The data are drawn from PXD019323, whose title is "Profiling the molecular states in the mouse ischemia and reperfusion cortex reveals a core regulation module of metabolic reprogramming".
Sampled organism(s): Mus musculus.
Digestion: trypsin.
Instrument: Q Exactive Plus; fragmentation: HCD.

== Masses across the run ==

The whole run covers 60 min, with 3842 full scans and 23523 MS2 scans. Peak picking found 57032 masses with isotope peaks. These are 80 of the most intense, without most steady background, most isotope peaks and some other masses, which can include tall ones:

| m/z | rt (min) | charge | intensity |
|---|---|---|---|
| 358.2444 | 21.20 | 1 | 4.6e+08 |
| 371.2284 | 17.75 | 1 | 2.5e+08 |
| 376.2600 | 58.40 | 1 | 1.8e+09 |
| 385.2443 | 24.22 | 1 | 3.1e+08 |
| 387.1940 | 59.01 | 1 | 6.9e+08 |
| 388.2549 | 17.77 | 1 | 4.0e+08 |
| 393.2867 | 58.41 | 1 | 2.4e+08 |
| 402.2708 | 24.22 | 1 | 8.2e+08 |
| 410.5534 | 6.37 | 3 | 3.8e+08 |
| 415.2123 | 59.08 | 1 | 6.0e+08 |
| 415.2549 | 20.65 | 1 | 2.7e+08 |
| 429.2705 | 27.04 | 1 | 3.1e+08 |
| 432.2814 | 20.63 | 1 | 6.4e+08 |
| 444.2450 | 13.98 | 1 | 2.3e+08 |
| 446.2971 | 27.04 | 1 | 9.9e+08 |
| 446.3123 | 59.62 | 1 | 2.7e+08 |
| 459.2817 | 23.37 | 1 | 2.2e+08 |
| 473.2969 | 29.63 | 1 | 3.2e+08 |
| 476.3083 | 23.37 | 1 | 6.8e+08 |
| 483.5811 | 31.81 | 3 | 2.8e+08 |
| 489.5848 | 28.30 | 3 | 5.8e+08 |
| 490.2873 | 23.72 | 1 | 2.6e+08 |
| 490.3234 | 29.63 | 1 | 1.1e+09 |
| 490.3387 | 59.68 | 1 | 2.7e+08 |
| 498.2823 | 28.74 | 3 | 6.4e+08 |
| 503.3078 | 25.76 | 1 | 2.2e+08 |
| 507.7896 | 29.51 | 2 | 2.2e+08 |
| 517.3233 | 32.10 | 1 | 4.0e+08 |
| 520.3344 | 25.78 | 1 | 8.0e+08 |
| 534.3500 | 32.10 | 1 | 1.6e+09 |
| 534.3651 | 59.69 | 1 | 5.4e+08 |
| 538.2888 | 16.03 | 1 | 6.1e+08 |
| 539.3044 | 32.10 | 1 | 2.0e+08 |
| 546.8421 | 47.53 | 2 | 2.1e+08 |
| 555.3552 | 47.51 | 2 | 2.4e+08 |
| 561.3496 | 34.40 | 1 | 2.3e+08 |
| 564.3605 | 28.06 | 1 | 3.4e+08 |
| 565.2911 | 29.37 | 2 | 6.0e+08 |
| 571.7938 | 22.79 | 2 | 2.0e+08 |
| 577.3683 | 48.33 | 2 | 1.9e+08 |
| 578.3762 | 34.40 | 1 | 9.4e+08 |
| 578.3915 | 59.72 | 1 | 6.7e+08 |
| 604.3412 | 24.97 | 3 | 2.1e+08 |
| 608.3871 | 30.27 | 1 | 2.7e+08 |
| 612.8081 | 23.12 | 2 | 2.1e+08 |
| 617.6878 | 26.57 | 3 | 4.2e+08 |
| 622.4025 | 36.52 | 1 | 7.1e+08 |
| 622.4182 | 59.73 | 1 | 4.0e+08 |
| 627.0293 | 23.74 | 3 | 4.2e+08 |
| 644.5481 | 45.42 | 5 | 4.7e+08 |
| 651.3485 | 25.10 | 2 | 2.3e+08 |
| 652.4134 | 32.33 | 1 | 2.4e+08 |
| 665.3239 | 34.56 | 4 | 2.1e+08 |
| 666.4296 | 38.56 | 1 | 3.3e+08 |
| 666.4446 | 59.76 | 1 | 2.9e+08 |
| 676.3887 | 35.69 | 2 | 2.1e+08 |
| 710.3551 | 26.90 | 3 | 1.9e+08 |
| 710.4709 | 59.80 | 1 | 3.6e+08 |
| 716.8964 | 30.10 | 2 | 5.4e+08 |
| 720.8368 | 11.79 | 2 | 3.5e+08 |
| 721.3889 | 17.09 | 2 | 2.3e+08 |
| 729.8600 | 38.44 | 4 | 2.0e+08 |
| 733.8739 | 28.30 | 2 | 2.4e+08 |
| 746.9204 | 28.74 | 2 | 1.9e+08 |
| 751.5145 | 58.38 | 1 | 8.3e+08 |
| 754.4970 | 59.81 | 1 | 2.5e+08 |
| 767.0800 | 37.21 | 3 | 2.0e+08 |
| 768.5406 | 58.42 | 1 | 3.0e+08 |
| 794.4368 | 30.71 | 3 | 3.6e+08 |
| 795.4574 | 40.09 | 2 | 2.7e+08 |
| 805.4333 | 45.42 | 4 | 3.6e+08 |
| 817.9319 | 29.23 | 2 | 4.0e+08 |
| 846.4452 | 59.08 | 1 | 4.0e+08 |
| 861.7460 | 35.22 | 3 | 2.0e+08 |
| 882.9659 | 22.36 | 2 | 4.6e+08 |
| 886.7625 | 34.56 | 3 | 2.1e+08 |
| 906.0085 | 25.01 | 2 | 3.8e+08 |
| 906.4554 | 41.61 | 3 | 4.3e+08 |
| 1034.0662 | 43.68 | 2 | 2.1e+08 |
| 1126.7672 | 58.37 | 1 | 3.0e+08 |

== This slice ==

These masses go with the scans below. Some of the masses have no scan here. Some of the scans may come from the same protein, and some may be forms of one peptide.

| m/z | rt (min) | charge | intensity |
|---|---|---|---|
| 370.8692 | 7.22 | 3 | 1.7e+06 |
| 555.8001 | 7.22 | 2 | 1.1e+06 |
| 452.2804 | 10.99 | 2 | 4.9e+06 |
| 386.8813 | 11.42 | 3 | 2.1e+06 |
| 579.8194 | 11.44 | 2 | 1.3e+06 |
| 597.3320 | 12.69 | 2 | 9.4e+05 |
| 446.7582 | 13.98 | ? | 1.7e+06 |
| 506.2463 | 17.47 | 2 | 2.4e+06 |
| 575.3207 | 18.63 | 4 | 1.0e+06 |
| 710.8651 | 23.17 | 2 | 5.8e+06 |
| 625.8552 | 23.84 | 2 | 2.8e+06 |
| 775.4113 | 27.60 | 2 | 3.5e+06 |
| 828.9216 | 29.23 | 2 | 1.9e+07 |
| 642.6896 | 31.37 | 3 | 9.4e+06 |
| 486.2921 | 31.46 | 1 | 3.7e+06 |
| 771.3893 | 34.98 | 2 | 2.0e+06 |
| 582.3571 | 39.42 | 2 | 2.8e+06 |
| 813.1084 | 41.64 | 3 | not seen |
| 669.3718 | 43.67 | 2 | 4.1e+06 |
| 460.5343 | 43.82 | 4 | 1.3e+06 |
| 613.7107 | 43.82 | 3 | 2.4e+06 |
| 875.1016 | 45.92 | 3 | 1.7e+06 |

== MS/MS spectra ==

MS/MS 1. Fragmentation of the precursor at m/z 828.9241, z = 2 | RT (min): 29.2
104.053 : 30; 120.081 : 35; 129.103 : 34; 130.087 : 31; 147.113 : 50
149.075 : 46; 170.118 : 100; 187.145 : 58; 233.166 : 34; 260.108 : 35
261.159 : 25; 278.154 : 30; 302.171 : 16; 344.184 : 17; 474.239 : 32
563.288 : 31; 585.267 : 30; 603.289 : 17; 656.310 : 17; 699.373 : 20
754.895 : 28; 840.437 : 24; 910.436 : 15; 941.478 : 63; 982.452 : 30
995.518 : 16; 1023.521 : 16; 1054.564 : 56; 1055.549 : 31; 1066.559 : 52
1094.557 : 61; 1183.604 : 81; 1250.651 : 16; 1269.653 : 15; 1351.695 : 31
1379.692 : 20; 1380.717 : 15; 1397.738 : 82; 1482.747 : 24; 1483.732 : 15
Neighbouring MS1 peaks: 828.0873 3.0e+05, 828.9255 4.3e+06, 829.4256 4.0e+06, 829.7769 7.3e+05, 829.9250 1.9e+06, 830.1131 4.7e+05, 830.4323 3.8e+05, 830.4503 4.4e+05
Annotated peaks: nothing assigned
Call: unknown

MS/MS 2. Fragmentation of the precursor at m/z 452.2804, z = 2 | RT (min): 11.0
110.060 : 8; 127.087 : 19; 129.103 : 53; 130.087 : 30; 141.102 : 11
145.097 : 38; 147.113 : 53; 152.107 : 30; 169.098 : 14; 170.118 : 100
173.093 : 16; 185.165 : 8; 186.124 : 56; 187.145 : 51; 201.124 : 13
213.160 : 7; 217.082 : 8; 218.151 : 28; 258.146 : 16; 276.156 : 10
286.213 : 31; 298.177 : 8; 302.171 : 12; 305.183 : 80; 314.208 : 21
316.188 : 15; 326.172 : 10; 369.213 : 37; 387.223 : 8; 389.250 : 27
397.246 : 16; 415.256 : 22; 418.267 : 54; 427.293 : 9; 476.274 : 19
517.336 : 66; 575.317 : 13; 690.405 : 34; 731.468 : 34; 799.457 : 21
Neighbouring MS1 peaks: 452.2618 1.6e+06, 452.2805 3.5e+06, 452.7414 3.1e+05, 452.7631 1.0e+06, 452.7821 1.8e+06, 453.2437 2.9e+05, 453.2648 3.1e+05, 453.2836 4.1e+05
Annotated peaks:
147.113	y1 +K
276.156	y2 +E
517.336	y4 +LK
731.468	y5 +K[hydroxyisobutyryl]
173.093	b2 +AT
387.223	b3 +K[hydroxyisobutyryl]
129.103	y1-H2O
130.087	y1-NH3
258.146	y2-H2O
369.213	b3-H2O
145.097	a2
Call: ATK[hydroxyisobutyryl]LKEK [0.90]
From: BM168F16.1 (Novel protein similar to high-mobility group box 1 (Hmgb1)) (bM168F16.1, Q80YZ1)

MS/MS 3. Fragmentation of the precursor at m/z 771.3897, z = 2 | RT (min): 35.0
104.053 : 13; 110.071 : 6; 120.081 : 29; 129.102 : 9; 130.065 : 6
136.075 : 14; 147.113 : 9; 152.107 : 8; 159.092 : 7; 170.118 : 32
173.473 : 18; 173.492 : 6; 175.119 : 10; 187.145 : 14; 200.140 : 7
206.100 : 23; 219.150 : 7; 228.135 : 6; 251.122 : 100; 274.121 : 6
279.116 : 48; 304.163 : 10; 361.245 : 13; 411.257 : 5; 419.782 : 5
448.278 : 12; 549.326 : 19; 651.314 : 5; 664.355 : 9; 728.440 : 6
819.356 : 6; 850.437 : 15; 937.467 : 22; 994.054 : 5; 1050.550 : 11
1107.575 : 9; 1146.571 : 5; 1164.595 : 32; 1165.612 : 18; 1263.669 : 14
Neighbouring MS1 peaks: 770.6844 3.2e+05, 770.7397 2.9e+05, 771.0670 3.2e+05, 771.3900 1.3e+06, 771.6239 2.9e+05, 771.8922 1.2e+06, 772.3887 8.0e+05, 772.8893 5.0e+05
Annotated peaks:
147.113	y1 +K
361.245	y2 +K[hydroxyisobutyryl]
448.278	y3 +S
549.326	y4 +T
664.355	y5 +D
850.437	y6 +W
937.467	y7 +S
1050.550	y8 +L
1107.575	y9 +G
1164.595	y10 +G
1263.669	y11 +V
279.116	b2 +MF
129.102	y1-H2O
1146.571	y10-H2O
251.122	a2
228.135	GGL internal
274.121	SW internal
104.053	imm M
120.081	imm F
159.092	imm W
Call: MFVGGLSWDTSK[hydroxyisobutyryl]K [0.90]
From: Heterogeneous nuclear ribonucleoprotein A/B (Hnrnpab, Q99020)

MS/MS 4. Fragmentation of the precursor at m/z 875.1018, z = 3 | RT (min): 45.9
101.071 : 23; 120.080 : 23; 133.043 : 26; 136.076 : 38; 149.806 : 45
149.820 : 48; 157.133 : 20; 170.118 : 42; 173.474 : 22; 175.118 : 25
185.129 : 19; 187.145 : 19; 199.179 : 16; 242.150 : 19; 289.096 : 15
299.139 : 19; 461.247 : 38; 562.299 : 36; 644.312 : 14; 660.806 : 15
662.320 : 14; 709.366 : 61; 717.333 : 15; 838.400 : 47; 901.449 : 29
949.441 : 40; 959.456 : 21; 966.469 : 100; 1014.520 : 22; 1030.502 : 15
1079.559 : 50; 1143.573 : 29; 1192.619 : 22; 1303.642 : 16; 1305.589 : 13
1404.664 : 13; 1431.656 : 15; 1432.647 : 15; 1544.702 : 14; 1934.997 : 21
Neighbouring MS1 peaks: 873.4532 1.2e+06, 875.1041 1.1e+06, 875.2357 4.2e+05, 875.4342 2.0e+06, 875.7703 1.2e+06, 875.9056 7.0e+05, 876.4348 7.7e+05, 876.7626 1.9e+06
Annotated peaks:
175.118	y1 +R
461.247	y4 +SAQ
562.299	y5 +T
709.366	y6 +F
838.400	y7 +E
966.469	y8 +Q
1079.559	y9 +I
1192.619	y10 +L
185.129	b2 +IA
901.449	b7
1014.520	b8 +L
1143.573	b9 +E
1431.656	b11 +C[Carbamidomethyl]Q
949.441	y8-NH3
1303.642	y11-NH3
157.133	a2
242.150	QL internal
289.096	C[Carbamidomethyl]Q internal
101.071	imm Q
120.080	imm F
133.043	imm C(cam)
136.076	imm Y
1432.647	b11 iso1
Call: IASK[hydroxyisobutyryl]YHDLEC[Carbamidomethyl]QLIQEFTSAQR [0.90]
From: Exocyst complex component 5 (Exoc5, Q3TPX4)

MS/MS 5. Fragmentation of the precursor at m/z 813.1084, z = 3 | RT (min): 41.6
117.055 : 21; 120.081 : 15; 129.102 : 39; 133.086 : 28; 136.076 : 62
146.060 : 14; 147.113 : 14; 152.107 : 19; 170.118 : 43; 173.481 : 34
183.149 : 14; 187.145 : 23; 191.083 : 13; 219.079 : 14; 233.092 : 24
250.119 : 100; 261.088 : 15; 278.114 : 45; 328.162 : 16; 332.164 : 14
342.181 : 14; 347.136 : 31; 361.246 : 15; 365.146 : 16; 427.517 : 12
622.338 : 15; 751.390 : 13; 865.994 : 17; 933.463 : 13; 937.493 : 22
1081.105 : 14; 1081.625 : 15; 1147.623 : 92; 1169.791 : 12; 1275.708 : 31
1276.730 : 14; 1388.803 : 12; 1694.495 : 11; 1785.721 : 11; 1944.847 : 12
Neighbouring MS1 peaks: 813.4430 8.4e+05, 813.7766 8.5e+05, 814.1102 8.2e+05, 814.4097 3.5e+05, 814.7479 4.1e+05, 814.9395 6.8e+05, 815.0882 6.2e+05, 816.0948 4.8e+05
Annotated peaks:
147.113	y1 +K
361.246	y2 +K[hydroxyisobutyryl]
622.338	y5 +SSS
751.390	y6 +E
937.493	y8 +SV
1147.623	y10 +PI
1275.708	y11 +K
1388.803	y12 +L
278.114	b2 +NY
365.146	b3 +S
129.102	y1-H2O
261.088	b2-NH3
347.136	b3-H2O
250.119	a2
219.079	SM internal
328.162	VNN internal
332.164	SMI internal
342.181	NNL internal
136.076	imm Y
Call: NYSMIVNNLLKPISVESSSK[hydroxyisobutyryl]K [0.85]
From: Calcyclin-binding protein (Cacybp, Q9CXW3)

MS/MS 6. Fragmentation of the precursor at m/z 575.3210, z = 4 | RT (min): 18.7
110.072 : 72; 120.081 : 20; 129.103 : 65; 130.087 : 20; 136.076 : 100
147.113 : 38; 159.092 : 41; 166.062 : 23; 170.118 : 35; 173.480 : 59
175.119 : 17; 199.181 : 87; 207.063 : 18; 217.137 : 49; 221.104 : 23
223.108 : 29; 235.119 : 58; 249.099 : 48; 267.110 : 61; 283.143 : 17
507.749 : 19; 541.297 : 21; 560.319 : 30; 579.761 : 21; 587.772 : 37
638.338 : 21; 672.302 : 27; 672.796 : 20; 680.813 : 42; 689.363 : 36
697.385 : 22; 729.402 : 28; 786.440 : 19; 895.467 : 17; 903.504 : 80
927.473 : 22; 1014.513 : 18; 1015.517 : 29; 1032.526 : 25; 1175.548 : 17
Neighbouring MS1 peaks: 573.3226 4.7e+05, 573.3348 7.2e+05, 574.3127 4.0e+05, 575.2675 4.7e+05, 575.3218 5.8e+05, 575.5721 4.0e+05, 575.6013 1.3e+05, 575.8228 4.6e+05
Annotated peaks:
147.113	y1 +K
895.467	y7
1032.526	y8 +H
786.440	y12^2+
903.504	y14^2+ +PH
129.103	y1-H2O
130.087	y1-NH3
1014.513	y8-H2O
507.749	y8-H2O^2+
199.181	a2
110.072	imm H
136.076	imm Y
Call: LIEHPHVLK[hydroxyisobutyryl]LHDVYENKK [0.30]
From: Serine/threonine-protein kinase BRSK1 (Brsk1, Q5RJI5) (or a close relative), if the peptide is right

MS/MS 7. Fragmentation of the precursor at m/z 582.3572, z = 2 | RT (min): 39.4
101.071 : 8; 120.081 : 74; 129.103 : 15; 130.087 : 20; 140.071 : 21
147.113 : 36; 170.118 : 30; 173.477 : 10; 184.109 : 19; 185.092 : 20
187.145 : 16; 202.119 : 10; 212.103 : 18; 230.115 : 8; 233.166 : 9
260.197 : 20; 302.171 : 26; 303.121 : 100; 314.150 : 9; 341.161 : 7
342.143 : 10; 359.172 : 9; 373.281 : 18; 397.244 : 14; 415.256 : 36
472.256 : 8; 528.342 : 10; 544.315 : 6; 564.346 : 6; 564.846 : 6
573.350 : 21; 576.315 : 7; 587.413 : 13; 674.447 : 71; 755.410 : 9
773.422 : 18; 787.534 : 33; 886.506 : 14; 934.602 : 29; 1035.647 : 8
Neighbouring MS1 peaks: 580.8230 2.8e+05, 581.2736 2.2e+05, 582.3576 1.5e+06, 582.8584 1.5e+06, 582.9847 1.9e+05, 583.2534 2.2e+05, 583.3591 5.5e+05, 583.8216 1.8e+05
Annotated peaks:
147.113	y1 +K
260.197	y2 +I
373.281	y3 +L
587.413	y4 +K[hydroxyisobutyryl]
674.447	y5 +S
787.534	y6 +L
934.602	y7 +F
1035.647	y8 +T
230.115	b2 +QT
129.103	y1-H2O
130.087	y1-NH3
212.103	b2-H2O
359.172	b3-H2O
472.256	b4-H2O
773.422	b6-H2O
886.506	b7-H2O
101.071	a1
202.119	a2
573.350	prec-H2O^2+
302.171	SK[hydroxyisobutyryl] internal
397.244	LSK[hydroxyisobutyryl]-H2O internal
415.256	LSK[hydroxyisobutyryl] internal
528.342	LSK[hydroxyisobutyryl]L internal
120.081	imm F
Call: QTFLSK[hydroxyisobutyryl]LIK [0.90]
From: Exocyst complex component 5 (Exoc5, Q3TPX4)

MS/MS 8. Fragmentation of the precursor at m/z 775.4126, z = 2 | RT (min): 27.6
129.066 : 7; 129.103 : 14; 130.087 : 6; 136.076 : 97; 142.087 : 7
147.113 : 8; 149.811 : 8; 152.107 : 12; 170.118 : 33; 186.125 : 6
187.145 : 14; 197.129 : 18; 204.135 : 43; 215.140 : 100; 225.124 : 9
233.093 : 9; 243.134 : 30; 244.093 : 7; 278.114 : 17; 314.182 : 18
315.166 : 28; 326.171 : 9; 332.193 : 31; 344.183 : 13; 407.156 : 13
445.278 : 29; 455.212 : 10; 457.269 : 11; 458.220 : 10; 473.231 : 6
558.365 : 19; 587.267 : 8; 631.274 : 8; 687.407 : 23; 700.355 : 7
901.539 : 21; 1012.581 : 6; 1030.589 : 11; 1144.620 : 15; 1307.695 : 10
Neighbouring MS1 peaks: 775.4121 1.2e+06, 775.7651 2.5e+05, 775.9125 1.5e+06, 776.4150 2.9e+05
Annotated peaks:
147.113	y1 +K
204.135	y2 +G
332.193	y3 +Q
445.278	y4 +L
558.365	y5 +L
687.407	y6 +E
901.539	y7 +K[hydroxyisobutyryl]
1030.589	y8 +E
1144.620	y9 +N
1307.695	y10 +Y
243.134	b2 +EI
129.103	y1-H2O
130.087	y1-NH3
186.125	y2-H2O
314.182	y3-H2O
315.166	y3-NH3
1012.581	y8-H2O
225.124	b2-H2O
631.274	b5-H2O
215.140	a2
244.093	NE internal
278.114	YN internal
326.171	EK[hydroxyisobutyryl]-H2O internal
344.183	EK[hydroxyisobutyryl] internal
407.156	YNE internal
457.269	K[hydroxyisobutyryl]EL internal
587.267	NEK[hydroxyisobutyryl]E internal
136.076	imm Y
Call: EIYNEK[hydroxyisobutyryl]ELLQGK [0.90]
From: Eukaryotic translation initiation factor 3 subunit E (Eif3e, P60229)

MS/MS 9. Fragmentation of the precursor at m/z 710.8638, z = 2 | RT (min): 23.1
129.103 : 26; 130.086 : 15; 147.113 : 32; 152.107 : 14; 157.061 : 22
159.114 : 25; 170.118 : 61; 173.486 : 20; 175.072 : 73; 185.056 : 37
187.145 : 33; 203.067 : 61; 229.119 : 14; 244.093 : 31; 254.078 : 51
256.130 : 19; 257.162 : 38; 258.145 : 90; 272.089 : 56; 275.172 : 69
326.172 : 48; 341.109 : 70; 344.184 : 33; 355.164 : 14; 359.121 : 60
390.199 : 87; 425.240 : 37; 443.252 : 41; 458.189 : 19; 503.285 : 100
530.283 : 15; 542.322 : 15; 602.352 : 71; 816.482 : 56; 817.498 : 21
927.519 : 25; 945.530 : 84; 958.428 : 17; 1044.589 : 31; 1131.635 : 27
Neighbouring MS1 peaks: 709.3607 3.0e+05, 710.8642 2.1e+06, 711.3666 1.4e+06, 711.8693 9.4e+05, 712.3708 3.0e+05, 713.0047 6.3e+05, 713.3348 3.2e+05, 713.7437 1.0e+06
Annotated peaks:
147.113	y1 +K
275.172	y2 +Q
390.199	y3 +D
503.285	y4 +L
602.352	y5 +V
816.482	y6 +K[hydroxyisobutyryl]
945.530	y7 +E
1044.589	y8 +V
1131.635	y9 +S
203.067	b2 +DS
129.103	y1-H2O
130.086	y1-NH3
257.162	y2-H2O
258.145	y2-NH3
927.519	y7-H2O
185.056	b2-H2O
272.089	b3-H2O
359.121	b4-H2O
458.189	b5-H2O
175.072	a2
229.119	VE internal
244.093	DQ internal
326.172	EK[hydroxyisobutyryl]-H2O internal
344.184	EK[hydroxyisobutyryl] internal
425.240	VEK[hydroxyisobutyryl]-H2O internal
443.252	VEK[hydroxyisobutyryl] internal
530.283	SVEK[hydroxyisobutyryl] internal
542.322	VEK[hydroxyisobutyryl]V internal
Call: DSSSVEK[hydroxyisobutyryl]VLDQK [0.90]
From: Heterogeneous nuclear ribonucleoprotein A/B (Hnrnpab, Q99020)

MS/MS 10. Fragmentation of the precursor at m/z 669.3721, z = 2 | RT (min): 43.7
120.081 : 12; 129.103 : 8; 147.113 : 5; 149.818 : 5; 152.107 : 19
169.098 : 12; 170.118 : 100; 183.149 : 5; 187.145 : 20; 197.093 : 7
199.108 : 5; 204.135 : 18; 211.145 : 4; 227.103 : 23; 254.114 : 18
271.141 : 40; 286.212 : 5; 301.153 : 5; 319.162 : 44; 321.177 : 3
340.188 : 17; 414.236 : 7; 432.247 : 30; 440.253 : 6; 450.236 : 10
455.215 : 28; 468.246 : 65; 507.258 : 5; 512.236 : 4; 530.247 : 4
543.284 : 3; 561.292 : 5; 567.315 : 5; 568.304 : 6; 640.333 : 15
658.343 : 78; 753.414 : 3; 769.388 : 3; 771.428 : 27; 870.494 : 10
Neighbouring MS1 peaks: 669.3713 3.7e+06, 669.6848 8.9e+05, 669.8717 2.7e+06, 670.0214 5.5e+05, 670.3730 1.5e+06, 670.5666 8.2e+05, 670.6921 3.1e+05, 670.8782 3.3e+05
Annotated peaks:
147.113	y1 +K
321.177	y3 +SS
468.246	y4 +F
567.315	y5 +V
658.343	b5
771.428	b6 +L
870.494	b7 +V
129.103	y1-H2O
450.236	y4-H2O
640.333	b5-H2O
753.414	b6-H2O
120.081	imm F
Call: TNK[Lactyl]ELLVFSSK [0.50]
From: A kinase anchor protein 11 (Akap11, E9Q777), if the peptide is right

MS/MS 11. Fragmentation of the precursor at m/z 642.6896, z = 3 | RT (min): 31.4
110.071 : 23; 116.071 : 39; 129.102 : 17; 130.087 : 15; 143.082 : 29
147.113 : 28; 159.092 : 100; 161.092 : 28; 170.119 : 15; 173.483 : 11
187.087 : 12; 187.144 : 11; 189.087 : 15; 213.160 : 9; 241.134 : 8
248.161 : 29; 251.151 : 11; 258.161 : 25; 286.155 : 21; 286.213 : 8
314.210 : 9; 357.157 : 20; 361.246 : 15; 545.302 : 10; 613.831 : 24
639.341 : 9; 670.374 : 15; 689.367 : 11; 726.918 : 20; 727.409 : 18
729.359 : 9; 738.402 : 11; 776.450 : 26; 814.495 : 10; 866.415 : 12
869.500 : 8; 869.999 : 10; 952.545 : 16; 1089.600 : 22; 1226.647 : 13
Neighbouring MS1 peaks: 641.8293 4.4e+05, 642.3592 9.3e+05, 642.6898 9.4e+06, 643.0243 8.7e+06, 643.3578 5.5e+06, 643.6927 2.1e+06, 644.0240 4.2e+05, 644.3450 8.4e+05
Annotated peaks:
147.113	y1 +K
248.161	y2 +T
361.246	y3 +L
639.341	y5 +YD
738.402	y6 +V
952.545	y7 +K[hydroxyisobutyryl]
1089.600	y8 +H
545.302	y8^2+
1226.647	y9 +H
613.831	y9^2+
670.374	y10^2+ +L
726.918	y11^2+ +I
776.450	y12^2+ +V
869.500	y13^2+ +W
189.087	b2 +ST
129.102	y1-H2O
130.087	y1-NH3
116.071	y2-NH3^2+
357.157	b3-H2O
161.092	a2
213.160	VI internal
251.151	LH internal
258.161	WV-CO internal
286.155	WV internal
286.213	K[hydroxyisobutyryl]V-CO internal
314.210	K[hydroxyisobutyryl]V internal
110.071	imm H
159.092	imm W
869.999	y13^2+ iso1
Call: STWVILHHK[hydroxyisobutyryl]VYDLTK [0.90]
From: Cytochrome b5 (Cyb5a, P56395)

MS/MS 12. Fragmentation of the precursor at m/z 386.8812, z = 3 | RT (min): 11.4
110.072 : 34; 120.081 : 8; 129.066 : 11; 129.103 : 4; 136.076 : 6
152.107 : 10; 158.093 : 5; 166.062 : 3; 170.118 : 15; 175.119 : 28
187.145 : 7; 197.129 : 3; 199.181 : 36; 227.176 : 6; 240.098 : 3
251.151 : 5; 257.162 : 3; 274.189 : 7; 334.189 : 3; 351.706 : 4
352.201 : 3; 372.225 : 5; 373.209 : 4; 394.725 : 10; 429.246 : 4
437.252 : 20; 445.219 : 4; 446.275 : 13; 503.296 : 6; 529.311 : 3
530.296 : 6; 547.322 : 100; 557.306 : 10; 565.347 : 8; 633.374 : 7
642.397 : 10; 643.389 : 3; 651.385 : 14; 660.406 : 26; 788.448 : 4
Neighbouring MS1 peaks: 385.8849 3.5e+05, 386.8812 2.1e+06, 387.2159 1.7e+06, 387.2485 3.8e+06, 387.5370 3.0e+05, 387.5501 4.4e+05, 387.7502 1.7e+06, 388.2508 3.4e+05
Annotated peaks:
175.119	y1 +R
274.189	y2 +V
437.252	y3 +Y
651.385	y4 +K[hydroxyisobutyryl]
788.448	y5 +H
394.725	y5^2+
158.093	y1-NH3
257.162	y2-NH3
633.374	y4-H2O
240.098	b2-H2O
110.072	imm H
136.076	imm Y
Call: EQLHK[hydroxyisobutyryl]YVR [0.90]
From: Nuclear distribution protein nudE-like 1 (Ndel1, Q9ERR1)

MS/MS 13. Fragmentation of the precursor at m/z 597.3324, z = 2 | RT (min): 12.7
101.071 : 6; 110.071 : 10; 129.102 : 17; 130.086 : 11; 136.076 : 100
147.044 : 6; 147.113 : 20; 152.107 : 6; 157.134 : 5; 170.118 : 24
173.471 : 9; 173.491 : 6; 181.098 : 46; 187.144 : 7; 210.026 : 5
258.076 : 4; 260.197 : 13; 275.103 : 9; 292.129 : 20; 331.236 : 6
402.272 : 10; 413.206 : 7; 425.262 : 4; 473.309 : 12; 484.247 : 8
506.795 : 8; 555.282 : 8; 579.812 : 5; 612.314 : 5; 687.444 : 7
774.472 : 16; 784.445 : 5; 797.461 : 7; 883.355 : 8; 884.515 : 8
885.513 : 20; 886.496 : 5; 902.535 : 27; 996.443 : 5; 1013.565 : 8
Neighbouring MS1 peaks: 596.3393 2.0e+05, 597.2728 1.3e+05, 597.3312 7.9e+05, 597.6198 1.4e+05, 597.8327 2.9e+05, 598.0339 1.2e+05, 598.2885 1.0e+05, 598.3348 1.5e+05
Annotated peaks:
147.113	y1 +K
260.197	y2 +L
331.236	y3 +A
402.272	y4 +A
473.309	y5 +A
687.444	y6 +K[hydroxyisobutyryl]
774.472	y7 +S
902.535	y8 +Q
292.129	b2 +YQ
129.102	y1-H2O
130.086	y1-NH3
884.515	y8-H2O
885.513	y8-NH3
1013.565	y9-NH3
506.795	y9-H2O^2+
275.103	b2-NH3
101.071	imm Q
136.076	imm Y
Call: YQQSK[hydroxyisobutyryl]AAALK [0.90]
From: E3 ubiquitin-protein ligase TRIM9 (Trim9, Q8C7M3)

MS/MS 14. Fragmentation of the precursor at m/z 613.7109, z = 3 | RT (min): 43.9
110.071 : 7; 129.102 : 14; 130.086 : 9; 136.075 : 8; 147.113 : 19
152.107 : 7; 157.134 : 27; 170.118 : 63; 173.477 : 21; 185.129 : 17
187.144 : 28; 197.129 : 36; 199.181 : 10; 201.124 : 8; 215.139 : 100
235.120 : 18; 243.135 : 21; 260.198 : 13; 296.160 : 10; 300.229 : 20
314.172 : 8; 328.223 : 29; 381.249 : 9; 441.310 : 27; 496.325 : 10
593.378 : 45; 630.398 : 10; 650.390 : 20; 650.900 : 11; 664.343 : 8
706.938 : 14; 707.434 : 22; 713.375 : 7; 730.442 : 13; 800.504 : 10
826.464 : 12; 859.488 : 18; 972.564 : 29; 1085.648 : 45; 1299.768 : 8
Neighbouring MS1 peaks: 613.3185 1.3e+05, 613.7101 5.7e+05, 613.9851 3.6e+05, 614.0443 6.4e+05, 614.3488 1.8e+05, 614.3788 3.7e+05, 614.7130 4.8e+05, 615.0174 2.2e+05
Annotated peaks:
147.113	y1 +K
260.198	y2 +L
496.325	y4 +HV
593.378	y5 +P
730.442	y6 +H
859.488	y7 +E
972.564	y8 +I
1085.648	y9 +L
1299.768	y10 +K[hydroxyisobutyryl]
650.390	y10^2+
706.938	y11^2+ +L
243.135	b2 +EI
314.172	b3 +A
129.102	y1-H2O
130.086	y1-NH3
296.160	b3-H2O
215.139	a2
157.134	IA-CO internal
185.129	IA internal
235.120	HP internal
300.229	LK[hydroxyisobutyryl]-CO internal
328.223	LK[hydroxyisobutyryl] internal
441.310	ILK[hydroxyisobutyryl] internal
110.071	imm H
707.434	y11^2+ iso1
Call: EIAILK[hydroxyisobutyryl]LIEHPHVLK [0.90]
From: Serine/threonine-protein kinase BRSK1 (Brsk1, Q5RJI5) (or a close relative)

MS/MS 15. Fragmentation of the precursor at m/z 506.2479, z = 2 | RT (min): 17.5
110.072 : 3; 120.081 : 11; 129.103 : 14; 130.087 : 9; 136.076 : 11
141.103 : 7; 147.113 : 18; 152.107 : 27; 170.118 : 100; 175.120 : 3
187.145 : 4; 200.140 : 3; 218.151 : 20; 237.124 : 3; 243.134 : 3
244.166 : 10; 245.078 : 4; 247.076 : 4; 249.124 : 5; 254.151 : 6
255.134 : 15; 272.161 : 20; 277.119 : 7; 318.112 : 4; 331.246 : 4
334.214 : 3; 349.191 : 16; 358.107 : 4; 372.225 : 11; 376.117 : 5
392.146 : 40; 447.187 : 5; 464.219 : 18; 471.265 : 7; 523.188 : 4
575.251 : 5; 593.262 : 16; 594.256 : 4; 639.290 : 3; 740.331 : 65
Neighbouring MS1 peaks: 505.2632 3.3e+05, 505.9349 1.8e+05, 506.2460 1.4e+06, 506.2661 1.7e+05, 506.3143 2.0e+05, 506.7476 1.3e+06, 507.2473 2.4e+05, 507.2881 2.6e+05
Annotated peaks:
147.113	y1 +K
218.151	y2 +A
349.191	y3 +M
464.219	y4 +D
593.262	y5 +E
740.331	y6 +F
272.161	b2 +GK[hydroxyisobutyryl]
129.103	y1-H2O
130.087	y1-NH3
200.140	y2-H2O
575.251	y5-H2O
254.151	b2-H2O
255.134	b2-NH3
244.166	a2
245.078	ED internal
247.076	DM internal
249.124	FE-CO internal
277.119	FE internal
318.112	DMA internal
358.107	EDM-H2O internal
376.117	EDM internal
392.146	FED internal
523.188	FEDM internal
120.081	imm F
Call: GK[hydroxyisobutyryl]FEDMAK [0.90]
From: BM168F16.1 (Novel protein similar to high-mobility group box 1 (Hmgb1)) (bM168F16.1, Q80YZ1)

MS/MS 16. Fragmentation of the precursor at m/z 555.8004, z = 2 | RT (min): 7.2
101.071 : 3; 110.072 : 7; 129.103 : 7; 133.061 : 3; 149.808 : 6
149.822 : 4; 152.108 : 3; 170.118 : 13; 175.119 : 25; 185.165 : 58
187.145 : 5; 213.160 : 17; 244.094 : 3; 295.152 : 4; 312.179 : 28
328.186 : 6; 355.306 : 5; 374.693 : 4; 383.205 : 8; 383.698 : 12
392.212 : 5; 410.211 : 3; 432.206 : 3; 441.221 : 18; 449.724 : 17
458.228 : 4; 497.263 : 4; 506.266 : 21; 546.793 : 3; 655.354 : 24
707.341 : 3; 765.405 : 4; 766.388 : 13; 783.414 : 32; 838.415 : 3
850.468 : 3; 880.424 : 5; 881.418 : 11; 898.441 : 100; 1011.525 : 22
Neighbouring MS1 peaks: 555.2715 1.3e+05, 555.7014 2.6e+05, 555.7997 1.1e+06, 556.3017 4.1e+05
Annotated peaks:
175.119	y1 +R
312.179	y2 +H
441.221	y3 +E
655.354	y4 +K[hydroxyisobutyryl]
783.414	y5 +Q
392.212	y5^2+
898.441	y6 +D
449.724	y6^2+
1011.525	y7 +L
506.266	y7^2+
213.160	b2 +VL
328.186	b3 +D
295.152	y2-NH3
765.405	y5-H2O
766.388	y5-NH3
383.205	y5-H2O^2+
383.698	y5-NH3^2+
880.424	y6-H2O
881.418	y6-NH3
497.263	y7-H2O^2+
185.165	a2
546.793	prec-H2O^2+
244.094	DQ internal
458.228	DQK[hydroxyisobutyryl] internal
101.071	imm Q
110.072	imm H
Call: VLDQK[hydroxyisobutyryl]EHR [0.90]
From: Heterogeneous nuclear ribonucleoprotein A/B (Hnrnpab, Q99020)

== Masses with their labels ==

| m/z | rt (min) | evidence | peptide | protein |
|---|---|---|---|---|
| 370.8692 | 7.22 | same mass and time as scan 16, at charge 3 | VLDQK[hydroxyisobutyryl]EHR | Hnrnpab |
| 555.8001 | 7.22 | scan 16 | VLDQK[hydroxyisobutyryl]EHR | Hnrnpab |
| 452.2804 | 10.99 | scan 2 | ATK[hydroxyisobutyryl]LKEK | bM168F16.1 |
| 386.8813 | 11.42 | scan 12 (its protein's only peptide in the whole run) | EQLHK[hydroxyisobutyryl]YVR | Ndel1 (rests on one peptide) |
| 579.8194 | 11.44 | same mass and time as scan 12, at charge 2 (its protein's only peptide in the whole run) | EQLHK[hydroxyisobutyryl]YVR | Ndel1 (rests on one peptide) |
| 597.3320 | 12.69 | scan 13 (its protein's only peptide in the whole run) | YQQSK[hydroxyisobutyryl]AAALK | Trim9 (rests on one peptide) |
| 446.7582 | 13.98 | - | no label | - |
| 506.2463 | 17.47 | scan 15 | GK[hydroxyisobutyryl]FEDMAK | bM168F16.1 |
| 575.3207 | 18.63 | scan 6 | LIEHPHVLK[hydroxyisobutyryl]LHDVYENKK (only a guess) | Brsk1 (or a close relative), if the peptide is right |
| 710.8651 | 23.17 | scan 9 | DSSSVEK[hydroxyisobutyryl]VLDQK | Hnrnpab |
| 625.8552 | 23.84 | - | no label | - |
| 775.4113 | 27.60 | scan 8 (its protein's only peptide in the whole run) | EIYNEK[hydroxyisobutyryl]ELLQGK | Eif3e (rests on one peptide) |
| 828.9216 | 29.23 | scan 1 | no label | - |
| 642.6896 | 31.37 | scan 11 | STWVILHHK[hydroxyisobutyryl]VYDLTK | Cyb5a |
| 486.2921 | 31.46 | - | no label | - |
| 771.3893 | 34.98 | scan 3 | MFVGGLSWDTSK[hydroxyisobutyryl]K | Hnrnpab |
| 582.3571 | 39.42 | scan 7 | QTFLSK[hydroxyisobutyryl]LIK | Exoc5 |
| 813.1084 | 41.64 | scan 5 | NYSMIVNNLLKPISVESSSK[hydroxyisobutyryl]K | Cacybp |
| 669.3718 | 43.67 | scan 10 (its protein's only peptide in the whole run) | TNK[Lactyl]ELLVFSSK (only a guess) | Akap11, if the peptide is right (rests on one peptide) |
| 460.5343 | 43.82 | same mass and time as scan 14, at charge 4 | EIAILK[hydroxyisobutyryl]LIEHPHVLK | Brsk1 (or a close relative) |
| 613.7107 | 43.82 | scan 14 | EIAILK[hydroxyisobutyryl]LIEHPHVLK | Brsk1 (or a close relative) |
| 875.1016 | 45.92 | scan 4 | IASK[hydroxyisobutyryl]YHDLEC[Carbamidomethyl]QLIQEFTSAQR | Exoc5 |

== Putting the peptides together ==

- Scans 2 and 15: 2 peptides of BM168F16.1 (Novel protein similar to high-mobility group box 1 (Hmgb1)) (bM168F16.1, Q80YZ1). These scans cover residues 58-65 and 148-154 of its 208 residues.
- Scans 3, 9 and 16: 3 peptides of Heterogeneous nuclear ribonucleoprotein A/B (Hnrnpab, Q99020). These scans cover residues 77-89 and 125-139 of its 285 residues.
- Scans 4 and 7: 2 peptides of Exocyst complex component 5 (Exoc5, Q3TPX4). These scans cover residues 185-205 and 331-339 of its 708 residues.